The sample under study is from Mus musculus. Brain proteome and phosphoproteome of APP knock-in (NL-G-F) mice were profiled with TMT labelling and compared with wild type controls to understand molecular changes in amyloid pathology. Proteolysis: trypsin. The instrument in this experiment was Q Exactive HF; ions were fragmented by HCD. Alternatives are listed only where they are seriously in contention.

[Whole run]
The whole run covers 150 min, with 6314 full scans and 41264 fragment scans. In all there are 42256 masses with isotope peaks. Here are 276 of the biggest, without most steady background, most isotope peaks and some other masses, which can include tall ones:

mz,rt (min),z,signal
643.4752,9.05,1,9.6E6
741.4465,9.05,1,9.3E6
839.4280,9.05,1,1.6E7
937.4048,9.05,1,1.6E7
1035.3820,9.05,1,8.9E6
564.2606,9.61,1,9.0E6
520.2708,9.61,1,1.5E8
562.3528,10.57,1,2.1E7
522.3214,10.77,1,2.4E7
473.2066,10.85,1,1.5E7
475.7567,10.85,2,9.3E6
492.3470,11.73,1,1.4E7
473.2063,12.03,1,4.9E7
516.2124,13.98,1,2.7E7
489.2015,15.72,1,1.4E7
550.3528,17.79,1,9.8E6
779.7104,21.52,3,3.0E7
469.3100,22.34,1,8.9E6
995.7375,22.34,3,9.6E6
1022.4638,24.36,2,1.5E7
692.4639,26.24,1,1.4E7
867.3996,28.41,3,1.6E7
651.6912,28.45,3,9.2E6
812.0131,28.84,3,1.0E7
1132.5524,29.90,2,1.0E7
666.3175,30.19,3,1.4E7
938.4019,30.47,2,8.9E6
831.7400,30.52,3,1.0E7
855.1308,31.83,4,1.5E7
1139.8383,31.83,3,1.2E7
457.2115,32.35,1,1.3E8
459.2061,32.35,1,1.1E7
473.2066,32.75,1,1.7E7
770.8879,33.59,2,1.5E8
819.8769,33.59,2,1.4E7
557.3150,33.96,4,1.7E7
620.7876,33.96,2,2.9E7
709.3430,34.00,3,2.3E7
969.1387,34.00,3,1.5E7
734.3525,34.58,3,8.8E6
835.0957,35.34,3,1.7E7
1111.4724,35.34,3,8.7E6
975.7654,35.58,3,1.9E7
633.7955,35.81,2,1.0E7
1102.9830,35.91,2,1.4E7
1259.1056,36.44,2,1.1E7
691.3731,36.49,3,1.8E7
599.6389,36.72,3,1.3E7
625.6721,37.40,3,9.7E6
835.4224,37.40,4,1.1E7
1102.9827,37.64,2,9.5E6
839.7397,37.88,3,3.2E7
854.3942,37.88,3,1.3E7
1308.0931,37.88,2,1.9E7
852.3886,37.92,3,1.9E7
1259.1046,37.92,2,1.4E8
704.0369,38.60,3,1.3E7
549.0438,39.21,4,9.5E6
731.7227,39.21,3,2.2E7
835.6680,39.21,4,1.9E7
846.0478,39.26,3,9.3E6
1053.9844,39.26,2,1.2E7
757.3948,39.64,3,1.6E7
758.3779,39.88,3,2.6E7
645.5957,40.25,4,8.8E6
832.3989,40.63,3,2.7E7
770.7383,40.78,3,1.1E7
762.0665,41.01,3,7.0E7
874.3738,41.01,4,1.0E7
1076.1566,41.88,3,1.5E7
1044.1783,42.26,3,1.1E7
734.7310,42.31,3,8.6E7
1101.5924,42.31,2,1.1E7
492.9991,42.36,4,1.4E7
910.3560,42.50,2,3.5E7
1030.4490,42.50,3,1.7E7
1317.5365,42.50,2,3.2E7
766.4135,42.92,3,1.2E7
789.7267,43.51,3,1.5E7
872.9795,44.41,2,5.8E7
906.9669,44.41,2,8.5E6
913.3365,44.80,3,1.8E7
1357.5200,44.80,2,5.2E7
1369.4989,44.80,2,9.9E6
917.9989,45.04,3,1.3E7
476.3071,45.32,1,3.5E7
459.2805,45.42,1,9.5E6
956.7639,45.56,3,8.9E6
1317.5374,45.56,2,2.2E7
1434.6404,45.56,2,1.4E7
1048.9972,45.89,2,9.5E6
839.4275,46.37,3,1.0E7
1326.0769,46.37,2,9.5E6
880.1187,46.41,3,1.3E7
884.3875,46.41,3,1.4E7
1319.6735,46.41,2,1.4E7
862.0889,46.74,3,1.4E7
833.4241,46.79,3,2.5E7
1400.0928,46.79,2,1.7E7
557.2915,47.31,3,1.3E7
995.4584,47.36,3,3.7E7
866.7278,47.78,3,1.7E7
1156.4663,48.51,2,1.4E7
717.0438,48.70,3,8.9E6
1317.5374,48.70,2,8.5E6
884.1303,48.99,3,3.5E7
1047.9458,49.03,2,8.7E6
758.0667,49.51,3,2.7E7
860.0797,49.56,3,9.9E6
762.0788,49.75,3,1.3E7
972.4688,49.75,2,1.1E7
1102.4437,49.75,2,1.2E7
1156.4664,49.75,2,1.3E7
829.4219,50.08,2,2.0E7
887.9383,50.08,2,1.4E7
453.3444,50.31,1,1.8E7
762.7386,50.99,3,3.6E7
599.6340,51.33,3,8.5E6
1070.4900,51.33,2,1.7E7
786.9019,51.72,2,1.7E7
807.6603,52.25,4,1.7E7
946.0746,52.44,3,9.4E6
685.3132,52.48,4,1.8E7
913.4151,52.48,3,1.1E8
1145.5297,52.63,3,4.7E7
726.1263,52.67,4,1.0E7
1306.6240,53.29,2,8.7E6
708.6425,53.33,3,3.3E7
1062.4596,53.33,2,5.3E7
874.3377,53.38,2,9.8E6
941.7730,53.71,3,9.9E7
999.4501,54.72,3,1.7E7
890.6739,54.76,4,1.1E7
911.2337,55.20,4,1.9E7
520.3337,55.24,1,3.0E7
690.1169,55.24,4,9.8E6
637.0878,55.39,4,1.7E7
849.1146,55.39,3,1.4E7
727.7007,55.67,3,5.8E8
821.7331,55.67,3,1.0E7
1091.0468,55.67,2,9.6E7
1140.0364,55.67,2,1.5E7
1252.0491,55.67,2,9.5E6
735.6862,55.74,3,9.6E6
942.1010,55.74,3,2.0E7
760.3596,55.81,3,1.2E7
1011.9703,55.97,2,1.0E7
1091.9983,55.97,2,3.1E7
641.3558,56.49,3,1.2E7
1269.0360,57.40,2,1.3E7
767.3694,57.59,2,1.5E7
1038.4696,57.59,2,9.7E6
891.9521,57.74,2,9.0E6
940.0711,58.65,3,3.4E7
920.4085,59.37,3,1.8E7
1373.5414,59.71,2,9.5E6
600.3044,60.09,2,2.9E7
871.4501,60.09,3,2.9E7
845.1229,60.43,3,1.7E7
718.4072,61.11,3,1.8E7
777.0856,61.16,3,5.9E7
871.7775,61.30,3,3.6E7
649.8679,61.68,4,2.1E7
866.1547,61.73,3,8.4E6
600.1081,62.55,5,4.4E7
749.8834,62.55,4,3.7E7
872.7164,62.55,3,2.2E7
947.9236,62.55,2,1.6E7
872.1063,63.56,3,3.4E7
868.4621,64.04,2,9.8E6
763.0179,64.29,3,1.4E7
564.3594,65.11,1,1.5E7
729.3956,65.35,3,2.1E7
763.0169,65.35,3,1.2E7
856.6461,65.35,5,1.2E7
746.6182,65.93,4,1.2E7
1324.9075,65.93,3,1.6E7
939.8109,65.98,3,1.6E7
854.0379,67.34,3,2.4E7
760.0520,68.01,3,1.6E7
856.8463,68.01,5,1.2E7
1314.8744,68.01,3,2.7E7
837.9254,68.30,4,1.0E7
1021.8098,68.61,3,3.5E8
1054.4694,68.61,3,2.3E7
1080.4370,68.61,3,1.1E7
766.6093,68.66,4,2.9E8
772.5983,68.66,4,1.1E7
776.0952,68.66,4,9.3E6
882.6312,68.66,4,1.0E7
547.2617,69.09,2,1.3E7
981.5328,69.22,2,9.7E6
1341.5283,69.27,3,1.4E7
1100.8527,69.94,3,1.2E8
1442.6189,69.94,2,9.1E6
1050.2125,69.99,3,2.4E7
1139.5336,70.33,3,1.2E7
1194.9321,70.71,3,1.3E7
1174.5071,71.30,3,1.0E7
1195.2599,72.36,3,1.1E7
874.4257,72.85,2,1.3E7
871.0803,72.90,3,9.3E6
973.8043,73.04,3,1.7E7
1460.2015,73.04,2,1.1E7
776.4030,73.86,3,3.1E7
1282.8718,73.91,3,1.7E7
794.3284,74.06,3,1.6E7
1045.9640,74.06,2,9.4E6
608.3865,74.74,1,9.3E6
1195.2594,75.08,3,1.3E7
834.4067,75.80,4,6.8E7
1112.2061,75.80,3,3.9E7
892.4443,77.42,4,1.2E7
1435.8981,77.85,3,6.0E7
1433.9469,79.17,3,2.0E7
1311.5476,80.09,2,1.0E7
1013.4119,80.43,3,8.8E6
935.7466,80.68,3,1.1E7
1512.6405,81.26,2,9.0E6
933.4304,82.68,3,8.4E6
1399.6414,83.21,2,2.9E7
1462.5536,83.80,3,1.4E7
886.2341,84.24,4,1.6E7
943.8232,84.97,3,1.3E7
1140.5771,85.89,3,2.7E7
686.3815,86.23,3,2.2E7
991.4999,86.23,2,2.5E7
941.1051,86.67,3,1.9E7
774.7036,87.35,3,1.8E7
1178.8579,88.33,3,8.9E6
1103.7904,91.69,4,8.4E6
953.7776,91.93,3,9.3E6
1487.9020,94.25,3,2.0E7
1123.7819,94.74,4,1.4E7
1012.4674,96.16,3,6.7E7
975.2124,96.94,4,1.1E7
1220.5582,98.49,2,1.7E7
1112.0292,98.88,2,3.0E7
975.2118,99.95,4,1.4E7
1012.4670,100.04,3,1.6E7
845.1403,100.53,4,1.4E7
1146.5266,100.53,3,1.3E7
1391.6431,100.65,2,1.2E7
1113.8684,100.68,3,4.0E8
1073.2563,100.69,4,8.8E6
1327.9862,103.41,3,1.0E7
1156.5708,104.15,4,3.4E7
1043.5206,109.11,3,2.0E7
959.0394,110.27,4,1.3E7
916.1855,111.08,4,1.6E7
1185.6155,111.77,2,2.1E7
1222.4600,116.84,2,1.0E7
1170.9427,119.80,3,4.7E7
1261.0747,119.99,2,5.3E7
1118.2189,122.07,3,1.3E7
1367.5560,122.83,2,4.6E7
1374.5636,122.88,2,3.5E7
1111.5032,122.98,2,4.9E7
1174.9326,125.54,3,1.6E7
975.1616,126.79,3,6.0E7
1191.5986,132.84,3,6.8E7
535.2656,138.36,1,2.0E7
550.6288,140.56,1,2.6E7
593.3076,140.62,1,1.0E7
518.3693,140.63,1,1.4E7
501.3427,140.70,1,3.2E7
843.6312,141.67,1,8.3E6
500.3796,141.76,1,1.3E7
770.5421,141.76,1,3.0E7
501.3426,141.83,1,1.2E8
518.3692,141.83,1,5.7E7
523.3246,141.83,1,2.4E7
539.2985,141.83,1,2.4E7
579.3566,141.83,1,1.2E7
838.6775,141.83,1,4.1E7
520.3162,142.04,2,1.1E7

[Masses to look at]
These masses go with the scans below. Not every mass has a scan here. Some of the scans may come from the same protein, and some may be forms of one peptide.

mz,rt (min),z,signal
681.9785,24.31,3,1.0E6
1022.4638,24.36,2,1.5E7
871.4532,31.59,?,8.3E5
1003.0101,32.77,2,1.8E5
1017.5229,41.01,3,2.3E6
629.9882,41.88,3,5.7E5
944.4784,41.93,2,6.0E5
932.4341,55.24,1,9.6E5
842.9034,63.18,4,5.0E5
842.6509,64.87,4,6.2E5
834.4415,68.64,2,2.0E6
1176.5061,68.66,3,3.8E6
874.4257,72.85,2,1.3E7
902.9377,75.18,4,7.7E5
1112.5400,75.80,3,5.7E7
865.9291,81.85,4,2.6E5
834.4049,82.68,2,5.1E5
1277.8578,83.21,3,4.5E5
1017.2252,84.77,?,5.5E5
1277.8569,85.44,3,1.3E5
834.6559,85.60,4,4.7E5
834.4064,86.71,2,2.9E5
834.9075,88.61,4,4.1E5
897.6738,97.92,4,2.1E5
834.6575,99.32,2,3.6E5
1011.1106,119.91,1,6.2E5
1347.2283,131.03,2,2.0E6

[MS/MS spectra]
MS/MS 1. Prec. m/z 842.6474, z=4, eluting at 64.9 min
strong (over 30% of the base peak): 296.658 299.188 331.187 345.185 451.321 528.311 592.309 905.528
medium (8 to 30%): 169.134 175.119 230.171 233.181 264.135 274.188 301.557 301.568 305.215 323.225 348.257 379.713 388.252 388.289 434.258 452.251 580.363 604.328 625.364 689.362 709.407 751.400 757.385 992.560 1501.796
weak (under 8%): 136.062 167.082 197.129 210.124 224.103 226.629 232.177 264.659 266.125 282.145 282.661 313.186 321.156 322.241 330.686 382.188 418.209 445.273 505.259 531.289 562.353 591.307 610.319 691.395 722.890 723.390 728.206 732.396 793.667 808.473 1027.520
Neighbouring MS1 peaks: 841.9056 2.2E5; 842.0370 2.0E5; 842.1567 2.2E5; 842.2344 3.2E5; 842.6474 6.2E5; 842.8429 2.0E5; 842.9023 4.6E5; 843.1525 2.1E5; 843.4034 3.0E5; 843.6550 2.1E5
Interpreted peaks:
internal PPS-H2O: 264.135
internal PPS: 282.145
whole tag: 305.215
internal PFH: 382.188
y1: 451.321
b1: 452.251
y2-H2O: 562.353
y2: 580.363
b3-H3PO4: 592.309
b4-H3PO4: 689.362
y3-H2O: 691.395
y3: 709.407
y10++: 751.400
y4: 808.473
y5: 905.528
y6: 992.560
b8-H3PO4: 1027.520
y10: 1501.796
Peptide: (tmtpro)-M(ox)AS(ph)PPPSGPPSAAHT(ph)PFHQSPVEEK(tmtpro) (prob. 65%) or (tmtpro)-M(ox)AS(ph)PPPSGPPS(ph)AAHTPFHQSPVEEK(tmtpro) (prob. 20%)
Source protein: Microtubule-associated protein 1A (Map1a, Q9QYR6)

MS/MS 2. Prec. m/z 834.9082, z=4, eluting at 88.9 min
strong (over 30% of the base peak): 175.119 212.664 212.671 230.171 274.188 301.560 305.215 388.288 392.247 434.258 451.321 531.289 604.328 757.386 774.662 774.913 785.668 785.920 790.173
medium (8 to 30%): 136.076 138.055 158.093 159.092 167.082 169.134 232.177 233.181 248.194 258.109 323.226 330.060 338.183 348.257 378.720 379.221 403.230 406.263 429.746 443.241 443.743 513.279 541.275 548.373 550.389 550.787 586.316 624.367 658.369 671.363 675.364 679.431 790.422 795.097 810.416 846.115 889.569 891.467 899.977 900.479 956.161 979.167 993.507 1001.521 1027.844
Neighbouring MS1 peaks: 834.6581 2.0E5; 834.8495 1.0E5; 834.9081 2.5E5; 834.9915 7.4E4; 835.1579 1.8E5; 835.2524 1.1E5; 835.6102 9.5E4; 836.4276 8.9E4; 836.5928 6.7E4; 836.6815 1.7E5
Interpreted peaks:
y1-NH3: 158.093
imm W: 159.092
y1: 175.119
y2: 274.188
whole tag: 305.215
y3: 403.230
a1: 406.263
b1: 434.258
y4-H2O: 513.279
y4: 531.289
internal PTRGE: 541.275
b3-H3PO4: 604.328
y9-H3PO4++: 658.369
y6: 757.386
y13-H3PO4++: 899.977
y13-H3PO4++ M+1: 900.479
Peptide: (tmtpro)-ETS(ph)PTRGEPVPAWEGK(tmtpro)S(ph)PEQEVR isolated at M+2 (prob. 75%) or (tmtpro)-ET(ph)SPTRGEPVPAWEGK(tmtpro)S(ph)PEQEVR isolated at M+2 (prob. 15%)
Source protein: Microtubule-associated protein 1A (Map1a, Q9QYR6)

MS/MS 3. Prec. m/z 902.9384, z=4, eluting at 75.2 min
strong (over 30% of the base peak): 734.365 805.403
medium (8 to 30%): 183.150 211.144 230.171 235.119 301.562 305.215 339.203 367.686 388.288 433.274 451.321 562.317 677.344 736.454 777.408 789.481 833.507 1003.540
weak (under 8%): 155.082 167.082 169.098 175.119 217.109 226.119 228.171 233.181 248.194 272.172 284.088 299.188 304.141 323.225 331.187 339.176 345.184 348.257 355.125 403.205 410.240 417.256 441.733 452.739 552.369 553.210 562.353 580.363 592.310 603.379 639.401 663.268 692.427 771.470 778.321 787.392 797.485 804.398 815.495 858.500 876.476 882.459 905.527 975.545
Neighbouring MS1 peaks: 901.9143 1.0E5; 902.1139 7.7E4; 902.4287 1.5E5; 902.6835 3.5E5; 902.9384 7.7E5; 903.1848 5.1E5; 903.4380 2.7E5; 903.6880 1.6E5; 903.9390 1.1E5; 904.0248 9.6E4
Interpreted peaks:
whole tag: 305.215
y1: 451.321
b2: 562.317
b3: 677.344
y5-H2O: 876.476
a6: 975.545
b6: 1003.540
Peptide: (tmtpro)-EQDVVQGWRET(ph)S(ph)PTRGEPVPAWEGK(tmtpro) isolated at M+2 (prob. 15%) or (tmtpro)-EQDVVQGWRETS(ph)PT(ph)RGEPVPAWEGK(tmtpro) isolated at M+2 (prob. 10%)
Source protein: Microtubule-associated protein 1A (Map1a, Q9QYR6), if the peptide is right

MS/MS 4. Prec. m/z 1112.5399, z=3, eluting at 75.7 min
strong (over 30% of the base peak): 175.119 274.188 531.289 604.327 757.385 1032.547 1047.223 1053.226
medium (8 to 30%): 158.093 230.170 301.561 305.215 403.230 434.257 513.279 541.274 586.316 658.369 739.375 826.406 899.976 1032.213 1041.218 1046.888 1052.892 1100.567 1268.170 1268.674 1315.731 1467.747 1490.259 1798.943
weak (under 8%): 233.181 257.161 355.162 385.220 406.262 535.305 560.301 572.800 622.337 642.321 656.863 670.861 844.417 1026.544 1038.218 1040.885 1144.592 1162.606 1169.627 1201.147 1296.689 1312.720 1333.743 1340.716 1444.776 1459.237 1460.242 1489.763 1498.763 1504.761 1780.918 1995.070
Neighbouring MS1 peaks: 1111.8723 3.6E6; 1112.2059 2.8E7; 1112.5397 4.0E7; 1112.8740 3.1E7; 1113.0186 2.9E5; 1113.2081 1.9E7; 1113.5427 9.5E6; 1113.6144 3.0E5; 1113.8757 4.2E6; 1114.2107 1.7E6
Interpreted peaks:
y1-NH3: 158.093
y1: 175.119
y2-NH3: 257.161
y2: 274.188
whole tag: 305.215
internal PEQ: 355.162
y3-H2O: 385.220
y3: 403.230
a1: 406.262
b1: 434.257
y4-H2O: 513.279
y4: 531.289
b2: 535.305
internal PTRGE: 541.274
b8-H3PO4++: 572.800
b3-H3PO4: 604.327
y5-H2O: 642.321
y9-H3PO4++: 658.369
b10-H3PO4++: 670.861
y6-H2O: 739.375
y6: 757.385
y7-H3PO4: 826.406
y13-H3PO4++: 899.976
b8-H3PO4: 1144.592
y20-H3PO4++: 1268.170
y20-H3PO4++ M+1: 1268.674
y9-H3PO4: 1315.731
b10-H3PO4: 1340.716
y10-H3PO4: 1444.776
y13-H3PO4: 1798.943
y15-H3PO4: 1995.070
Peptide: (tmtpro)-ETS(ph)PTRGEPVPAWEGK(tmtpro)S(ph)PEQEVR isolated at M+1 (prob. 80%) or (tmtpro)-ETSPT(ph)RGEPVPAWEGK(tmtpro)S(ph)PEQEVR isolated at M+1 (prob. 20%)
Source protein: Microtubule-associated protein 1A (Map1a, Q9QYR6)

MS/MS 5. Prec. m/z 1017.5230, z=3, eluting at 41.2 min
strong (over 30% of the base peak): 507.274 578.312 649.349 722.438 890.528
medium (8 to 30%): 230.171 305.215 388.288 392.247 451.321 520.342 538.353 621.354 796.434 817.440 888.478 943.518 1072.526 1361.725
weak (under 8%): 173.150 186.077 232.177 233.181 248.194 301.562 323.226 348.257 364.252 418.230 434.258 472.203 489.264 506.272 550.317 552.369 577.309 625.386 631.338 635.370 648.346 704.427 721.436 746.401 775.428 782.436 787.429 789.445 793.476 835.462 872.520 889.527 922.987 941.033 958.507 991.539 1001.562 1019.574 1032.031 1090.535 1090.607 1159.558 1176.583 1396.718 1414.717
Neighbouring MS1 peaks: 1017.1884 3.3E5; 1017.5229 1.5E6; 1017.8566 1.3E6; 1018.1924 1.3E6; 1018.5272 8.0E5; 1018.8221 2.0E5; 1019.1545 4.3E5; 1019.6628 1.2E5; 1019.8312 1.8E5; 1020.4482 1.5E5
Interpreted peaks:
whole tag: 305.215
a1: 364.252
b1: 392.247
y1: 451.321
internal PSSAE: 472.203
b2-H2O: 489.264
b2: 507.274
y2-H2O: 520.342
y2: 538.353
a3: 550.317
b3: 578.312
a4: 621.354
y3: 625.386
b4-H2O: 631.338
internal DSK(tmtpro): 635.370
b4: 649.349
y4-H2O: 704.427
y4: 722.438
b5: 746.401
a6: 789.445
y5: 793.476
b11-H3PO4++: 796.434
b6: 817.440
y6-H2O: 872.520
b7: 888.478
y6: 890.528
y13++: 941.033
y7-H2O: 1001.562
y7: 1019.574
b16-H3PO4++: 1032.031
b9-H3PO4: 1072.526
y8: 1090.607
b10-H3PO4: 1159.558
y11: 1361.725
Peptide: (tmtpro)-SDAAPAAS(ph)DSK(tmtpro)PSSAEPAPSSK(tmtpro) (prob. 60%) or (tmtpro)-SDAAPAASDS(ph)K(tmtpro)PSSAEPAPSSK(tmtpro) (prob. 35%)
Source protein: Brain acid soluble protein 1 (Basp1, Q91XV3)

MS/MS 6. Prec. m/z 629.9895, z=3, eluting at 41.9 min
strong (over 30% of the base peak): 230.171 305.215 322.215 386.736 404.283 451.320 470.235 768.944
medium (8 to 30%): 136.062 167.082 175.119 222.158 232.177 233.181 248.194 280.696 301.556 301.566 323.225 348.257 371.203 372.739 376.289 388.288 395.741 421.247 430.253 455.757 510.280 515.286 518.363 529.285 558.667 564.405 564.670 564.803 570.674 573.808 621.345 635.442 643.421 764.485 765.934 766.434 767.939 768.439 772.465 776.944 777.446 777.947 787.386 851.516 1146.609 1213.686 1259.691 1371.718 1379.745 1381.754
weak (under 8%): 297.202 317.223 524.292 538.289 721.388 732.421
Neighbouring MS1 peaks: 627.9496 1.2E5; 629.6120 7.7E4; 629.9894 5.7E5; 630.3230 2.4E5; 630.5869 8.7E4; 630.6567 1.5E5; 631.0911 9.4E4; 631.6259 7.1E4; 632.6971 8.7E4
Interpreted peaks:
b2++: 280.696
whole tag: 305.215
b3-H3PO4++: 322.215
b3++: 371.203
a1: 376.289
b4-H3PO4++: 386.736
b1: 404.283
y1: 451.320
b5-H3PO4++: 470.235
y2: 564.405
y3: 635.442
b3-H3PO4: 643.421
y4: 764.485
b4-H3PO4: 772.465
y5: 851.516
Peptide: (tmtpro)-VRT(ph)ES(ph)SEALK(tmtpro) (prob. 95%)
Source protein: Microtubule-associated protein 1A (Map1a, Q9QYR6)

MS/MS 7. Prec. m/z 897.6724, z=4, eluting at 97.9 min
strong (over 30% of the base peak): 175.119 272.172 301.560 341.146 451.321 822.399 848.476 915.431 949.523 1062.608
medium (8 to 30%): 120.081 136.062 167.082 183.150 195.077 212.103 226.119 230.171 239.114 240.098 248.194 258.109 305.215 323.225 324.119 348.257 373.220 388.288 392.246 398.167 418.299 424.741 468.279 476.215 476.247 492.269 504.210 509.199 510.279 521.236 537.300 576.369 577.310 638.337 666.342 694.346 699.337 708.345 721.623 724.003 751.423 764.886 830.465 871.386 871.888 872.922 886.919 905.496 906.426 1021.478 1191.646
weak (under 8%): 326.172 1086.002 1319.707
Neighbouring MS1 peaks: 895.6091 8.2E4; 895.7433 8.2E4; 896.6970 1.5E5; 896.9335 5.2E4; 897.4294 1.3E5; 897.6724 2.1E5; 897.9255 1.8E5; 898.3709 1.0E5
Interpreted peaks:
imm F: 120.081
y1: 175.119
internal PN: 212.103
internal HT: 239.114
internal EQ-H2O: 240.098
internal EQ: 258.109
y2: 272.172
whole tag: 305.215
internal PNE: 341.146
y3: 373.220
internal EGPN: 398.167
y7++: 424.741
b1: 468.279
b5-H3PO4++: 476.247
y4-H2O: 492.269
y4: 510.279
b2-H3PO4: 537.300
internal PLQHT: 577.310
y5: 638.337
b3-H3PO4: 666.342
b9-H3PO4++: 708.345
y6: 751.423
b10-H3PO4++: 764.886
b11-H3PO4++: 822.399
y7-H2O: 830.465
y7: 848.476
b11++: 871.386
b11++ M+1: 871.888
precursor-H3PO4++++: 872.922
b12-H3PO4++: 886.919
b13-H3PO4++: 915.431
y8: 949.523
y9: 1062.608
y10: 1191.646
y11: 1319.707
Peptide: (tmtpro)-YS(ph)EERESTFLDEGPNEQEITPLQHTPR isolated at M+1 (prob. 95%)
Source protein: Microtubule-associated protein 1A (Map1a, Q9QYR6)

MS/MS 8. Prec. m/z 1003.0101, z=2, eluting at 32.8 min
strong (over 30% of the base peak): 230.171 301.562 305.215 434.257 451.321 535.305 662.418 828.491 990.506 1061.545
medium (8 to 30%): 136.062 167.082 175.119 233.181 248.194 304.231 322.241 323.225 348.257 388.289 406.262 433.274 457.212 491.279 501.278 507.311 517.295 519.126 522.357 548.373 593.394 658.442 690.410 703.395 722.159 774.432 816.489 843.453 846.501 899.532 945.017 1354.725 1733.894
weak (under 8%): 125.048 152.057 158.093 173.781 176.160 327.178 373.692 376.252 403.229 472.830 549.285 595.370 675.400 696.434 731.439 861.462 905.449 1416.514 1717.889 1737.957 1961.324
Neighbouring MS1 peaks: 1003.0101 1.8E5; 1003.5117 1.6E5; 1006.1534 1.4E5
Interpreted peaks:
whole tag: 305.215
a1: 406.262
b1: 434.257
y1: 451.321
a2: 507.311
b2-H2O: 517.295
y2: 522.357
b2: 535.305
y3: 593.394
y4-H3PO4: 662.418
a4: 675.400
b4: 703.395
b5: 774.432
b6-H2O: 843.453
y6-H3PO4: 846.501
b6: 861.462
b7: 990.506
b8: 1061.545
Peptide: (tmtpro)-ETPAASEAPSS(ph)AAK(tmtpro) (prob. 90%) or (tmtpro)-ETPAASEAPS(ph)SAAK(tmtpro) (prob. 5%)
Source protein: Brain acid soluble protein 1 (Basp1, Q91XV3)

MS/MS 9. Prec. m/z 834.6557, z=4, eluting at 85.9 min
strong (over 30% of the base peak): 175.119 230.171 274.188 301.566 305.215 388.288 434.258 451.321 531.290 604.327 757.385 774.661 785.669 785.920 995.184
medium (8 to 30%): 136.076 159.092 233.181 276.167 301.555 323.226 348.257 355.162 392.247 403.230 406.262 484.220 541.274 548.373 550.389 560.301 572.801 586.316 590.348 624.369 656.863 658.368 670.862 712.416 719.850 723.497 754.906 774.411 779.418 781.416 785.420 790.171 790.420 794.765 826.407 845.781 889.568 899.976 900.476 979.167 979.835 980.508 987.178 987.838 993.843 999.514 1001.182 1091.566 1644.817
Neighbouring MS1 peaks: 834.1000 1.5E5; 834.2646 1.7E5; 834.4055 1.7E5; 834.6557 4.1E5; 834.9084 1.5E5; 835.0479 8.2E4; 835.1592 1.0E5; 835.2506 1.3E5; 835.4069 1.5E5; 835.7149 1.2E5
Interpreted peaks:
imm W: 159.092
y1: 175.119
y2: 274.188
whole tag: 305.215
internal PEQ: 355.162
y3: 403.230
a1: 406.262
b1: 434.258
internal PAWE: 484.220
y4: 531.290
internal PTRGE: 541.274
b8-H3PO4++: 572.801
b3-H3PO4: 604.327
y9-H3PO4++: 658.368
b10-H3PO4++: 670.862
b10++: 719.850
b12-H3PO4++: 754.906
y6: 757.385
y7-H3PO4: 826.407
y13-H3PO4++: 899.976
y13-H3PO4++ M+1: 900.476
Peptide: (tmtpro)-ETS(ph)PTRGEPVPAWEGK(tmtpro)S(ph)PEQEVR isolated at M+1 (prob. 80%) or (tmtpro)-ET(ph)SPTRGEPVPAWEGK(tmtpro)S(ph)PEQEVR isolated at M+1 (prob. 15%)
Source protein: Microtubule-associated protein 1A (Map1a, Q9QYR6)

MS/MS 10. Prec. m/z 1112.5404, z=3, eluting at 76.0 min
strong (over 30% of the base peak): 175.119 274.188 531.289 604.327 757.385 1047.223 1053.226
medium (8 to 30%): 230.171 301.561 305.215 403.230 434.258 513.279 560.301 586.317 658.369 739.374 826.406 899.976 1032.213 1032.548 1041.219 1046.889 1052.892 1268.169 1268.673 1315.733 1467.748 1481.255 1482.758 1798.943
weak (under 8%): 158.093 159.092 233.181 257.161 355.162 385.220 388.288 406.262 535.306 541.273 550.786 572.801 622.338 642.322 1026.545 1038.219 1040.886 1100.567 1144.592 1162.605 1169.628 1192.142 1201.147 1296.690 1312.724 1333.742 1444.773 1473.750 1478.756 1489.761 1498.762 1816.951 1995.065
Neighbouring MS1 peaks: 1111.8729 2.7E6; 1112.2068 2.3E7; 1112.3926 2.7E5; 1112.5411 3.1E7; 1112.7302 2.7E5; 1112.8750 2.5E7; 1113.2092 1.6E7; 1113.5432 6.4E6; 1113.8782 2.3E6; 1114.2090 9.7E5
Interpreted peaks:
y1-NH3: 158.093
imm W: 159.092
y1: 175.119
y2-NH3: 257.161
y2: 274.188
whole tag: 305.215
internal PEQ: 355.162
y3-H2O: 385.220
y3: 403.230
a1: 406.262
b1: 434.258
y4-H2O: 513.279
y4: 531.289
b2: 535.306
internal PTRGE: 541.273
b8-H3PO4++: 572.801
b3-H3PO4: 604.327
y5-H2O: 642.322
y9-H3PO4++: 658.369
y6-H2O: 739.374
y6: 757.385
y7-H3PO4: 826.406
y13-H3PO4++: 899.976
b8-H3PO4: 1144.592
y20-H3PO4++: 1268.169
y20-H3PO4++ M+1: 1268.673
y9-H3PO4: 1315.733
y10-H3PO4: 1444.773
y13-H3PO4: 1798.943
y15-H3PO4: 1995.065
Peptide: (tmtpro)-ETS(ph)PTRGEPVPAWEGK(tmtpro)S(ph)PEQEVR isolated at M+1 (prob. 80%) or (tmtpro)-ETSPT(ph)RGEPVPAWEGK(tmtpro)S(ph)PEQEVR isolated at M+1 (prob. 20%)
Source protein: Microtubule-associated protein 1A (Map1a, Q9QYR6)

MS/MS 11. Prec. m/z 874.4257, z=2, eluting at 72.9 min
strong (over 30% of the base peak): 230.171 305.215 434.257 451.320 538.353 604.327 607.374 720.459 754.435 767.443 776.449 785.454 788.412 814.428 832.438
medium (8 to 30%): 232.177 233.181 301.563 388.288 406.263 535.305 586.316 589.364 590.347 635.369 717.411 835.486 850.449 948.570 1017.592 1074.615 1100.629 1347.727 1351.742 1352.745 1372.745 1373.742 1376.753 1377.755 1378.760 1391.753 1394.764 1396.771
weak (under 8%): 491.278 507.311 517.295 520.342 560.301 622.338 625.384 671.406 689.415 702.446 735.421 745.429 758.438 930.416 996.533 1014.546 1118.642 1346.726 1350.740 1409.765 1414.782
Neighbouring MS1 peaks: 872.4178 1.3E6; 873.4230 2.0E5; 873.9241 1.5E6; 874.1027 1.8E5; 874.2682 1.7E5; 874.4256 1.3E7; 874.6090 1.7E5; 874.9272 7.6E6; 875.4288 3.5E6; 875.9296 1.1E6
Interpreted peaks:
whole tag: 305.215
a1: 406.263
b1: 434.257
y1: 451.320
a2: 507.311
b2-H2O: 517.295
y2-H2O: 520.342
b2: 535.305
y2: 538.353
b3-H3PO4: 604.327
y3-H3PO4: 607.374
b4-H3PO4: 717.411
y4-H3PO4: 720.459
b5-H3PO4: 832.438
y5-H3PO4: 835.486
b5: 930.416
y6-H3PO4: 948.570
Peptide: (tmtpro)-ETS(ph)LDIS(ph)SK(tmtpro) (prob. 98%)
Source protein: Microtubule-associated protein 1A (Map1a, Q9QYR6)

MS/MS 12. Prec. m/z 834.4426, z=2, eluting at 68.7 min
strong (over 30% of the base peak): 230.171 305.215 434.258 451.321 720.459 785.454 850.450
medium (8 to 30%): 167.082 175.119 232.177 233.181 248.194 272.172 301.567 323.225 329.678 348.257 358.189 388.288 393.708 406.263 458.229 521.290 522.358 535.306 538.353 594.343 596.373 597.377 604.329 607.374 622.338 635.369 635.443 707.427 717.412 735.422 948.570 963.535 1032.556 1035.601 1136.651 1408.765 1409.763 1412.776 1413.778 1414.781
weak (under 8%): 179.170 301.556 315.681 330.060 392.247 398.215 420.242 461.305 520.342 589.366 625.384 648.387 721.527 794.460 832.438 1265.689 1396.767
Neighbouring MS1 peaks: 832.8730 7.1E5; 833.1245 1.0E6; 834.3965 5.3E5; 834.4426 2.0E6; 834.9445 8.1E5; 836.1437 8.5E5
Compared with scan 11, the neutral mass is about 79.97 Da lighter. Shared peaks include scan 11's b1, b2, y1 and y2. Moved by the same mass: scan 11's b5 to 850.450.
Interpreted peaks:
whole tag: 305.215
a1: 406.263
b1: 434.258
y1: 451.321
y5-H2O++: 458.229
y2-H2O: 520.342
b2: 535.306
y2: 538.353
a3: 594.343
b3-H2O: 604.329
y3-H3PO4: 607.374
b3: 622.338
a4: 707.427
b4-H2O: 717.412
y4-H3PO4: 720.459
b4: 735.422
precursor-H3PO4++: 785.454
b5-H2O: 832.438
b5: 850.450
y6-H3PO4: 948.570
b6: 963.535
b7-H3PO4: 1032.556
y7-H3PO4: 1035.601
y8-H3PO4: 1136.651
Peptide: (tmtpro)-ETSLDIS(ph)SK(tmtpro) (prob. 95%)
Source protein: Microtubule-associated protein 1A (Map1a, Q9QYR6)

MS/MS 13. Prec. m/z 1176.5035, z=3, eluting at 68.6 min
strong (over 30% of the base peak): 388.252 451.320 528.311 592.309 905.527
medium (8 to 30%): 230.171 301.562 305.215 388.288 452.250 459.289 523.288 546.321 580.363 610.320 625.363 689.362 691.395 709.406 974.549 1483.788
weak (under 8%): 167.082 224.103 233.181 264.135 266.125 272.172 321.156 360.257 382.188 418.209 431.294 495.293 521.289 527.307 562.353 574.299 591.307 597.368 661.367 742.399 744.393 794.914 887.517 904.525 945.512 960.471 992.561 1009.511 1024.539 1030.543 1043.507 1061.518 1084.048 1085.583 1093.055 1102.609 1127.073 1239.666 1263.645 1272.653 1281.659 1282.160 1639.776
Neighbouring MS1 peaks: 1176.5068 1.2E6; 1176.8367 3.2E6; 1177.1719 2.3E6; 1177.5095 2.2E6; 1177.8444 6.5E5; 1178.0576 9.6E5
Interpreted peaks:
internal HQ: 266.125
whole tag: 305.215
internal PFH: 382.188
y1: 451.320
b1: 452.250
b2-CH4SO: 459.289
a2: 495.293
b2: 523.288
y2-H2O: 562.353
y2: 580.363
b3-H3PO4: 592.309
b4-H3PO4: 689.362
y3-H2O: 691.395
y3: 709.406
y10-H3PO4++: 742.399
y5-H2O: 887.517
y5: 905.527
y6-H3PO4: 974.549
y7-H3PO4: 1102.609
y8-H3PO4: 1239.666
y10-H3PO4: 1483.788
Peptide: (tmtpro)-M(ox)AS(ph)PPPS(ph)GPPSAAHT(ph)PFHQS(ph)PVEEK(tmtpro) (prob. 45%) or (tmtpro)-M(ox)AS(ph)PPPSGPPS(ph)AAHT(ph)PFHQS(ph)PVEEK(tmtpro) (prob. 35%) or (tmtpro)-M(ox)AS(ph)PPPS(ph)GPPS(ph)AAHTPFHQS(ph)PVEEK(tmtpro) (prob. 15%) or (tmtpro)-M(ox)ASPPPS(ph)GPPS(ph)AAHT(ph)PFHQS(ph)PVEEK(tmtpro) (prob. 10%)
Source protein: Microtubule-associated protein 1A (Map1a, Q9QYR6)

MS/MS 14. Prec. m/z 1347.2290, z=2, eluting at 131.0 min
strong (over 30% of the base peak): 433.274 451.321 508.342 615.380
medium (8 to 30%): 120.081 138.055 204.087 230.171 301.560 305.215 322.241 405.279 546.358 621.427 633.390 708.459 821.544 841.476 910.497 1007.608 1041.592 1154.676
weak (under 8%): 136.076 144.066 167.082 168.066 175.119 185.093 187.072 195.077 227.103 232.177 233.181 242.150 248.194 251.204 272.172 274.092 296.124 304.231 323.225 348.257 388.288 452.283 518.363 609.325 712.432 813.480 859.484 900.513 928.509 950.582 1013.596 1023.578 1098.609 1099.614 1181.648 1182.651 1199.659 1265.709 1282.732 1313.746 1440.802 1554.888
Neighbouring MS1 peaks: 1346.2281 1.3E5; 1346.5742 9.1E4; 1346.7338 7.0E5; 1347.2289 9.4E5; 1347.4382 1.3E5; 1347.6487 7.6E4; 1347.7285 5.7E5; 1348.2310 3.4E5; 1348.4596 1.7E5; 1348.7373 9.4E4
Interpreted peaks:
imm F: 120.081
internal SP-H2O: 167.082
internal SP: 185.093
internal GE: 187.072
internal PE: 227.103
internal LQ: 242.150
whole tag: 305.215
a1: 405.279
b1: 433.274
y1: 451.321
y2: 508.342
a2: 518.363
b2: 546.358
b3-H2O: 615.380
y3: 621.427
b3: 633.390
y4: 708.459
b4-H2O: 712.432
y5: 821.544
b5-H2O: 841.476
b5: 859.484
b6-H3PO4: 928.509
y6: 950.582
y7: 1007.608
b7-H3PO4: 1041.592
b8-H3PO4: 1098.609
b8-H3PO4 M+1: 1099.614
y8: 1154.676
b9-H3PO4: 1199.659
y9-NH3: 1265.709
y9: 1282.732
b11-H3PO4: 1440.802
Peptide: (tmtpro)-QLSPES(ph)LGTLQFGELSLGK(tmtpro) isolated at M+1 (prob. 80%) or (tmtpro)-QLS(ph)PESLGTLQFGELSLGK(tmtpro) isolated at M+1 (prob. 15%)
Source protein: Microtubule-associated protein 1A (Map1a, Q9QYR6)

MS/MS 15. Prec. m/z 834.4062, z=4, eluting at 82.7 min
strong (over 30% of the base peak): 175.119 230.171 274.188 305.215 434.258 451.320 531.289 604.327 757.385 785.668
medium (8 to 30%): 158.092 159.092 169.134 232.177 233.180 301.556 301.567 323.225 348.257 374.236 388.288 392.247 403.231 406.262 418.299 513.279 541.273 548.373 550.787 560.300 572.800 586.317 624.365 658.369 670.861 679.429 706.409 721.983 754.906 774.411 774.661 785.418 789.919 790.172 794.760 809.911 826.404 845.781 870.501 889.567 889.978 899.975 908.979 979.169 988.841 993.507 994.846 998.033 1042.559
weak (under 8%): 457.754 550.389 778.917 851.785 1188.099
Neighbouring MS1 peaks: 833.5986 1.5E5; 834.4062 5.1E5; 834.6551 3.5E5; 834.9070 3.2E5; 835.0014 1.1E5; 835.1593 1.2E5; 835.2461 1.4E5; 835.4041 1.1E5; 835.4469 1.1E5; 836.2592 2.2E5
Interpreted peaks:
y1-NH3: 158.092
imm W: 159.092
y1: 175.119
y2: 274.188
whole tag: 305.215
y3: 403.231
a1: 406.262
b1: 434.258
y4-H2O: 513.279
y4: 531.289
internal PTRGE: 541.273
b8-H3PO4++: 572.800
b3-H3PO4: 604.327
y9-H3PO4++: 658.369
b10-H3PO4++: 670.861
b12-H3PO4++: 754.906
y6: 757.385
precursor-H3PO4++++: 809.911
y7-H3PO4: 826.404
y13-H3PO4++: 899.975
y15-H3PO4++: 998.033
Peptide: (tmtpro)-ETS(ph)PTRGEPVPAWEGK(tmtpro)S(ph)PEQEVR (prob. 85%) or (tmtpro)-ET(ph)SPTRGEPVPAWEGK(tmtpro)S(ph)PEQEVR (prob. 10%)
Source protein: Microtubule-associated protein 1A (Map1a, Q9QYR6)

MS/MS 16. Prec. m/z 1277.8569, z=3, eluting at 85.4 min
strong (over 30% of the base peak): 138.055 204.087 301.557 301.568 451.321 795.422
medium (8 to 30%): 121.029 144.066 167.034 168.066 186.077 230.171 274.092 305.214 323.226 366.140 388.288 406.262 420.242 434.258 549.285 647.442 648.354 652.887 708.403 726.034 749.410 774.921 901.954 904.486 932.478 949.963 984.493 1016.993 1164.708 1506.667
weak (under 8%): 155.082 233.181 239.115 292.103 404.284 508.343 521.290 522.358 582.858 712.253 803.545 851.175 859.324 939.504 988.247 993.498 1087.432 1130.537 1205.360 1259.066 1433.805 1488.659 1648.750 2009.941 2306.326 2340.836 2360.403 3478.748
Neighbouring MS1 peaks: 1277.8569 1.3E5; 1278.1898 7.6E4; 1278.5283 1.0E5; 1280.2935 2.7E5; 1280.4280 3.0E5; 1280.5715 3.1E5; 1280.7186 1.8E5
Interpreted peaks:
whole tag: 305.214
b1: 420.242
y1: 451.321
a2: 521.290
b2: 549.285
y7++: 582.858
y3: 647.442
b3: 648.354
y10++: 749.410
b4: 795.422
y4: 803.545
a5: 904.486
b5: 932.478
b7-H2O: 1130.537
y7: 1164.708
y10-CH4SO: 1433.805
b10-H2O: 1488.659
b10: 1506.667
Peptide: (tmtpro)-DEVFHTDQDDPS(ph)S(ph)S(ph)DDEGM(ox)PYTRPVK(tmtpro) (prob. 50%) or (tmtpro)-DEVFHT(ph)DQDDPS(ph)SS(ph)DDEGM(ox)PYTRPVK(tmtpro) (prob. 10%) or (tmtpro)-DEVFHT(ph)DQDDPS(ph)S(ph)SDDEGM(ox)PYTRPVK(tmtpro) (prob. 10%) or (tmtpro)-DEVFHT(ph)DQDDPSS(ph)S(ph)DDEGM(ox)PYTRPVK(tmtpro) (prob. 10%)
Source protein: WD repeat-containing protein 44 (Wdr44, Q6NVE8)

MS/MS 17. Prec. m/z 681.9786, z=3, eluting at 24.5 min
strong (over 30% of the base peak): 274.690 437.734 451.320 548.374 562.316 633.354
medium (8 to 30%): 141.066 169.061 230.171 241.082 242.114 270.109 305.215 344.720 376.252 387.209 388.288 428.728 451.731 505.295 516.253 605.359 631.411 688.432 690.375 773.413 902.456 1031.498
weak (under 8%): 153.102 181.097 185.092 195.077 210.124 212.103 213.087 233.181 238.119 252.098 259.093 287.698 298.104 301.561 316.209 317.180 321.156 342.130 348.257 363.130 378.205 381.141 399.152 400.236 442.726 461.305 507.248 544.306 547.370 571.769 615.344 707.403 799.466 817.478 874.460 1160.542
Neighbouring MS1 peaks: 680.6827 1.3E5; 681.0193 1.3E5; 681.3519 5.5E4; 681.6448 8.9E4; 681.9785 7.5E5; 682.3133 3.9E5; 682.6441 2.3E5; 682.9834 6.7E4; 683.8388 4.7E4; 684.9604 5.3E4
Interpreted peaks:
internal EE-H2O: 241.082
internal EE: 259.093
y2++: 274.690
whole tag: 305.215
y3-H3PO4++: 316.209
y4-H3PO4++: 344.720
a1: 348.257
b1: 376.252
y1: 451.320
b2: 505.295
b3-H2O: 544.306
y2: 548.374
b3: 562.316
a4: 605.359
b4-H2O: 615.344
y3-H3PO4: 631.411
b4: 633.354
y4-H3PO4: 688.432
b5: 690.375
b6-H3PO4: 773.413
y5-H3PO4: 817.478
b7-H3PO4: 902.456
b8-H3PO4: 1031.498
b9-H3PO4: 1160.542
Peptide: (tmtpro)-AEGAGT(ph)EEEGT(ph)PK(tmtpro) (prob. 99%)
Source protein: Brain acid soluble protein 1 (Basp1, Q91XV3)

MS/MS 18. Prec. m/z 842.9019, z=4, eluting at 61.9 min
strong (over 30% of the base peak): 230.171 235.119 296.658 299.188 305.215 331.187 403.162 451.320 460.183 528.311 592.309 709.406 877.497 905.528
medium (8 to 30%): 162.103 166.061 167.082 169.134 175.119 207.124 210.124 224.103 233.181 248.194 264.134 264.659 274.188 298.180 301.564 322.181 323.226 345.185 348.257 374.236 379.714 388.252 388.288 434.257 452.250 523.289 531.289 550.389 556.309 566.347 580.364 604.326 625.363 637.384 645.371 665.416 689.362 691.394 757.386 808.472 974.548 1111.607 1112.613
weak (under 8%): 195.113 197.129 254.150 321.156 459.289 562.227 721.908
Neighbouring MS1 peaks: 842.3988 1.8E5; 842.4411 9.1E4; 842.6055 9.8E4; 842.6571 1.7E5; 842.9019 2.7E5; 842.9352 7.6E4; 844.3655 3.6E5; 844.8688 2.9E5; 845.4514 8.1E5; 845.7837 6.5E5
Interpreted peaks:
whole tag: 305.215
y1: 451.320
b1: 452.250
b2-CH4SO: 459.289
b2: 523.289
y2: 580.364
b3-H3PO4: 592.309
b4-H3PO4: 689.362
y3-H2O: 691.394
y3: 709.406
y4: 808.472
y5: 905.528
y6-H3PO4: 974.548
Peptide: (tmtpro)-M(ox)AS(ph)PPPSGPPSAAHTPFHQS(ph)PVEEK(tmtpro) isolated at M+1 (prob. 80%) or (tmtpro)-M(ox)AS(ph)PPPSGPPSAAHT(ph)PFHQSPVEEK(tmtpro) isolated at M+1 (prob. 5%)
Source protein: Microtubule-associated protein 1A (Map1a, Q9QYR6)

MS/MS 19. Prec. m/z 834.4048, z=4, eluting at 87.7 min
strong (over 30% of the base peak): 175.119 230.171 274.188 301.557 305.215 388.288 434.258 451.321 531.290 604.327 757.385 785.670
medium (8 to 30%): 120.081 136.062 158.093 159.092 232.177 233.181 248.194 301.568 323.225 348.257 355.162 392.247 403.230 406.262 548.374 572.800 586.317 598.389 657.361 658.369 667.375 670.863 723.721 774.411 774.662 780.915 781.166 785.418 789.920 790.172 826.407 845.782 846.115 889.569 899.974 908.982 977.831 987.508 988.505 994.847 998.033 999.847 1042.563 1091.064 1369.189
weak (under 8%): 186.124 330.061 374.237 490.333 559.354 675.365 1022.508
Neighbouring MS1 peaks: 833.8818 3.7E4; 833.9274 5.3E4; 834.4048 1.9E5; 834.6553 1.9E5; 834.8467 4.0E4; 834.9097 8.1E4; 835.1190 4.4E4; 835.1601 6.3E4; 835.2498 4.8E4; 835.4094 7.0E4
Same precursor as scan 15, but 5 min later. Recurring here: scan 15's b1, y1, y2, y3, y4 and y6.
Interpreted peaks:
y1-NH3: 158.093
imm W: 159.092
y1: 175.119
y2: 274.188
whole tag: 305.215
internal PEQ: 355.162
y3: 403.230
a1: 406.262
b1: 434.258
y4: 531.290
b8-H3PO4++: 572.800
b3-H3PO4: 604.327
y9-H3PO4++: 658.369
b10-H3PO4++: 670.863
y6: 757.385
y7-H3PO4: 826.407
y13-H3PO4++: 899.974
y15-H3PO4++: 998.033
y17-H3PO4++: 1091.064
Peptide: (tmtpro)-ETS(ph)PTRGEPVPAWEGK(tmtpro)S(ph)PEQEVR (prob. 75%) or (tmtpro)-ET(ph)SPTRGEPVPAWEGK(tmtpro)S(ph)PEQEVR (prob. 20%)
Source protein: Microtubule-associated protein 1A (Map1a, Q9QYR6)

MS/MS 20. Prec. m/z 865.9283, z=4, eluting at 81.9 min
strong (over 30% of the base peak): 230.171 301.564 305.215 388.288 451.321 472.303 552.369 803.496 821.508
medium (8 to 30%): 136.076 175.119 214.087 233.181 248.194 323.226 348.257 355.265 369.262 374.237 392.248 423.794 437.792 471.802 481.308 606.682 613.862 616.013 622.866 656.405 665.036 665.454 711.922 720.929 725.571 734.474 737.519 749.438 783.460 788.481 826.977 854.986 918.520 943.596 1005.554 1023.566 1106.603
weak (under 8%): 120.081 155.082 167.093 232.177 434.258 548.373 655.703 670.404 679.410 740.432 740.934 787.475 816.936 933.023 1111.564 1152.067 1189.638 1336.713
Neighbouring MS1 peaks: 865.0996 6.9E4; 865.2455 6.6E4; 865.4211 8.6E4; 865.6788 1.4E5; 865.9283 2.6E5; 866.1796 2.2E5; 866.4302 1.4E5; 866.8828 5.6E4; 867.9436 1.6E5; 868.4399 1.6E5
Interpreted peaks:
imm F: 120.081
internal PG: 155.082
whole tag: 305.215
b1++: 369.262
b2++: 437.792
y1: 451.321
b3-H3PO4++: 472.303
y2: 552.369
b6-H3PO4++: 613.862
y3: 665.454
b7-H3PO4++: 670.404
b8-H3PO4++: 720.929
y4-H3PO4: 734.474
b1: 737.519
b9-H3PO4++: 749.438
y5-H3PO4: 821.508
b12-H3PO4++: 854.986
b3-H3PO4: 943.596
b3-H2O: 1023.566
Peptide: (tmtpro)-K(tmtpro)HS(ph)PGEITGPGGHFM(ox)TSDSS(ph)LTK(tmtpro) isolated at M+1 (prob. 85%) or (tmtpro)-K(tmtpro)HS(ph)PGEITGPGGHFM(ox)TSDS(ph)SLTK(tmtpro) isolated at M+1 (prob. 5%)
Source protein: Microtubule-associated protein 1A (Map1a, Q9QYR6)

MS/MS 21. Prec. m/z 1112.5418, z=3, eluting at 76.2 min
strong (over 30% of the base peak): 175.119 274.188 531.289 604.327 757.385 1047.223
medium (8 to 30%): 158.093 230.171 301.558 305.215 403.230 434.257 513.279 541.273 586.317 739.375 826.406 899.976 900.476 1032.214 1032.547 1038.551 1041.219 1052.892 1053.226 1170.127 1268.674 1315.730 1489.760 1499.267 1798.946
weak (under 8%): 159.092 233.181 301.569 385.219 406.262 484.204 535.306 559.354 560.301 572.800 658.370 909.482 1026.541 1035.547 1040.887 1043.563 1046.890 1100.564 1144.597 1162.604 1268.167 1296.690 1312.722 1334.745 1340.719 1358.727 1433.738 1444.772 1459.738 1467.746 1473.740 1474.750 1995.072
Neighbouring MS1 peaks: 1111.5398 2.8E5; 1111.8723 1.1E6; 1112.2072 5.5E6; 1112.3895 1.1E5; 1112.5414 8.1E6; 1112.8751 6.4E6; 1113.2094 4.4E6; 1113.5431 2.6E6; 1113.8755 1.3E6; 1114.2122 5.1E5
Interpreted peaks:
y1-NH3: 158.093
imm W: 159.092
y1: 175.119
y2: 274.188
whole tag: 305.215
y3-H2O: 385.219
y3: 403.230
a1: 406.262
b1: 434.257
internal PEQE: 484.204
y4-H2O: 513.279
y4: 531.289
b2: 535.306
internal PTRGE: 541.273
b8-H3PO4++: 572.800
b3-H3PO4: 604.327
y9-H3PO4++: 658.370
y6-H2O: 739.375
y6: 757.385
y7-H3PO4: 826.406
y13-H3PO4++: 899.976
y13-H3PO4++ M+1: 900.476
b8-H3PO4: 1144.597
y20-H3PO4++: 1268.167
y20-H3PO4++ M+1: 1268.674
y9-H3PO4: 1315.730
b10-H3PO4: 1340.719
y10-H3PO4: 1444.772
y13-H3PO4: 1798.946
y15-H3PO4: 1995.072
Peptide: (tmtpro)-ETS(ph)PTRGEPVPAWEGK(tmtpro)S(ph)PEQEVR isolated at M+1 (prob. 98%)
Source protein: Microtubule-associated protein 1A (Map1a, Q9QYR6)

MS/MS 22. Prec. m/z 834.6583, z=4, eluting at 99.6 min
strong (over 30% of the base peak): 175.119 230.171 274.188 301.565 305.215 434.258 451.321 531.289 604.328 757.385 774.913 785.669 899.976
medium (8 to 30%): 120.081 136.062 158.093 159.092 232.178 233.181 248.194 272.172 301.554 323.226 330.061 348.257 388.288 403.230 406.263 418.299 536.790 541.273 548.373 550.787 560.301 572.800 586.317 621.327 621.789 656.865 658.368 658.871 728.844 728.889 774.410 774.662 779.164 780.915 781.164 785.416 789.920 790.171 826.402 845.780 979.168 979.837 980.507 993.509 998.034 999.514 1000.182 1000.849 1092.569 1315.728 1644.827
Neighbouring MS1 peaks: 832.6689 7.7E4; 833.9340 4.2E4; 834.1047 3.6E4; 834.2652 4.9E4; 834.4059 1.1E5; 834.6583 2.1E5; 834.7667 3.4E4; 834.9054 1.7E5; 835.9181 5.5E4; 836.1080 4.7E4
Interpreted peaks:
y1-NH3: 158.093
imm W: 159.092
y1: 175.119
y2: 274.188
whole tag: 305.215
y3: 403.230
a1: 406.263
b1: 434.258
y4: 531.289
internal PTRGE: 541.273
b8-H3PO4++: 572.800
b3-H3PO4: 604.328
b9-H3PO4++: 621.327
b8++: 621.789
y9-H3PO4++: 658.368
y9-H3PO4++ M+1: 658.871
y6: 757.385
y7-H3PO4: 826.402
y13-H3PO4++: 899.976
y15-H3PO4++: 998.034
y9-H3PO4: 1315.728
Peptide: (tmtpro)-ETS(ph)PTRGEPVPAWEGK(tmtpro)S(ph)PEQEVR isolated at M+1 (prob. 75%) or (tmtpro)-ET(ph)SPTRGEPVPAWEGK(tmtpro)S(ph)PEQEVR isolated at M+1 (prob. 15%)
Source protein: Microtubule-associated protein 1A (Map1a, Q9QYR6)

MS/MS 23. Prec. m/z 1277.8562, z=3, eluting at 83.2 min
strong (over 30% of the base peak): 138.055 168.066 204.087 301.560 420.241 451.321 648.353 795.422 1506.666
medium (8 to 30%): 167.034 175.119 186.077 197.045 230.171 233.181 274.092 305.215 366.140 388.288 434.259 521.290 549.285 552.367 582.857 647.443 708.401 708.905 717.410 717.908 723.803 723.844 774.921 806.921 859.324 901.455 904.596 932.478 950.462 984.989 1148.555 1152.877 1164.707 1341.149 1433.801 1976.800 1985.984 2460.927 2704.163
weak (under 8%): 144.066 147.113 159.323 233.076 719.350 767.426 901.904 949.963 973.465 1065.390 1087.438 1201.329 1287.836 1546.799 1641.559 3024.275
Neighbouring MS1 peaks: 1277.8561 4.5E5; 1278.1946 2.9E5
Interpreted peaks:
whole tag: 305.215
b1: 420.241
y1: 451.321
a2: 521.290
b2: 549.285
y7++: 582.857
y3: 647.443
b3: 648.353
a4: 767.426
y11-CH4SO++: 774.921
b4: 795.422
y11++: 806.921
y5: 904.596
b5: 932.478
b7: 1148.555
y7: 1164.707
y10-CH4SO: 1433.801
b10: 1506.666
Peptide: (tmtpro)-DEVFHTDQDDPS(ph)S(ph)S(ph)DDEGM(ox)PYTRPVK(tmtpro) (prob. 85%)
Source protein: WD repeat-containing protein 44 (Wdr44, Q6NVE8)

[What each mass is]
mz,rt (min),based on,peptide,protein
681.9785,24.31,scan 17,(tmtpro)-AEGAGT(ph)EEEGT(ph)PK(tmtpro),Basp1
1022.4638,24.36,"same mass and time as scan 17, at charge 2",(tmtpro)-AEGAGT(ph)EEEGT(ph)PK(tmtpro),Basp1
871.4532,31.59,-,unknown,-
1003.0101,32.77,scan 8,(tmtpro)-ETPAASEAPSS(ph)AAK(tmtpro) (site uncertain),Basp1
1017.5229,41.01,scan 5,(tmtpro)-SDAAPAAS(ph)DSK(tmtpro)PSSAEPAPSSK(tmtpro) (site uncertain),Basp1
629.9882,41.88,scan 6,(tmtpro)-VRT(ph)ES(ph)SEALK(tmtpro),Map1a
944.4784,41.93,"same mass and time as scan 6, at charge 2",(tmtpro)-VRT(ph)ES(ph)SEALK(tmtpro),Map1a
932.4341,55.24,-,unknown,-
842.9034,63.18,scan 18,(tmtpro)-M(ox)AS(ph)PPPSGPPSAAHTPFHQS(ph)PVEEK(tmtpro) isolated at M+1 (site uncertain),Map1a
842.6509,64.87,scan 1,(tmtpro)-M(ox)AS(ph)PPPSGPPSAAHT(ph)PFHQSPVEEK(tmtpro) (site uncertain),Map1a
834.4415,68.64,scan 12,(tmtpro)-ETSLDIS(ph)SK(tmtpro),Map1a
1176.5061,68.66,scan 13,(tmtpro)-M(ox)AS(ph)PPPS(ph)GPPSAAHT(ph)PFHQS(ph)PVEEK(tmtpro) (site uncertain),Map1a
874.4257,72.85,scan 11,(tmtpro)-ETS(ph)LDIS(ph)SK(tmtpro),Map1a
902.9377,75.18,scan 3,(tmtpro)-EQDVVQGWRET(ph)S(ph)PTRGEPVPAWEGK(tmtpro) isolated at M+2 (only a guess),"Map1a, if the peptide is right"
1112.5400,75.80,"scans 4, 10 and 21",(tmtpro)-ETS(ph)PTRGEPVPAWEGK(tmtpro)S(ph)PEQEVR isolated at M+1,Map1a
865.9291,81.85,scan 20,(tmtpro)-K(tmtpro)HS(ph)PGEITGPGGHFM(ox)TSDSS(ph)LTK(tmtpro) isolated at M+1 (site uncertain),Map1a
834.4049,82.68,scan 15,(tmtpro)-ETS(ph)PTRGEPVPAWEGK(tmtpro)S(ph)PEQEVR (site uncertain),Map1a
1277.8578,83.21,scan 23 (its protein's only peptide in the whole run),(tmtpro)-DEVFHTDQDDPS(ph)S(ph)S(ph)DDEGM(ox)PYTRPVK(tmtpro),Wdr44 (rests on one peptide)
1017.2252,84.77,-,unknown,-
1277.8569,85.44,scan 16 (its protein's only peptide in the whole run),(tmtpro)-DEVFHTDQDDPS(ph)S(ph)S(ph)DDEGM(ox)PYTRPVK(tmtpro) (site uncertain),Wdr44 (rests on one peptide)
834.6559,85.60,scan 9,(tmtpro)-ETS(ph)PTRGEPVPAWEGK(tmtpro)S(ph)PEQEVR isolated at M+1 (site uncertain),Map1a
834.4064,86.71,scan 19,(tmtpro)-ETS(ph)PTRGEPVPAWEGK(tmtpro)S(ph)PEQEVR (site uncertain),Map1a
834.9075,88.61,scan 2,(tmtpro)-ETS(ph)PTRGEPVPAWEGK(tmtpro)S(ph)PEQEVR isolated at M+2 (site uncertain),Map1a
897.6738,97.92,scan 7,(tmtpro)-YS(ph)EERESTFLDEGPNEQEITPLQHTPR isolated at M+1,Map1a
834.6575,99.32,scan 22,(tmtpro)-ETS(ph)PTRGEPVPAWEGK(tmtpro)S(ph)PEQEVR isolated at M+1 (site uncertain),Map1a
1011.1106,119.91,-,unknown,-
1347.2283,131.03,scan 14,(tmtpro)-QLSPES(ph)LGTLQFGELSLGK(tmtpro) isolated at M+1 (site uncertain),Map1a

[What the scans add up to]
- Scans 1, 2, 4, 6, 7, 9, 10, 11, 12, 13, 14, 15, 18, 19, 20, 21 and 22: 7 peptides of Microtubule-associated protein 1A (Map1a, Q9QYR6). These scans cover residues 380-389, 989-1013, 1194-1221, 1287-1309, 1632-1654 and 1693-1719 of its 2776 residues. Scan 3 may belong here too.
- Scans 5, 8 and 17: 3 peptides of Brain acid soluble protein 1 (Basp1, Q91XV3). These scans cover residues 26-38 and 160-195 of its 226 residues.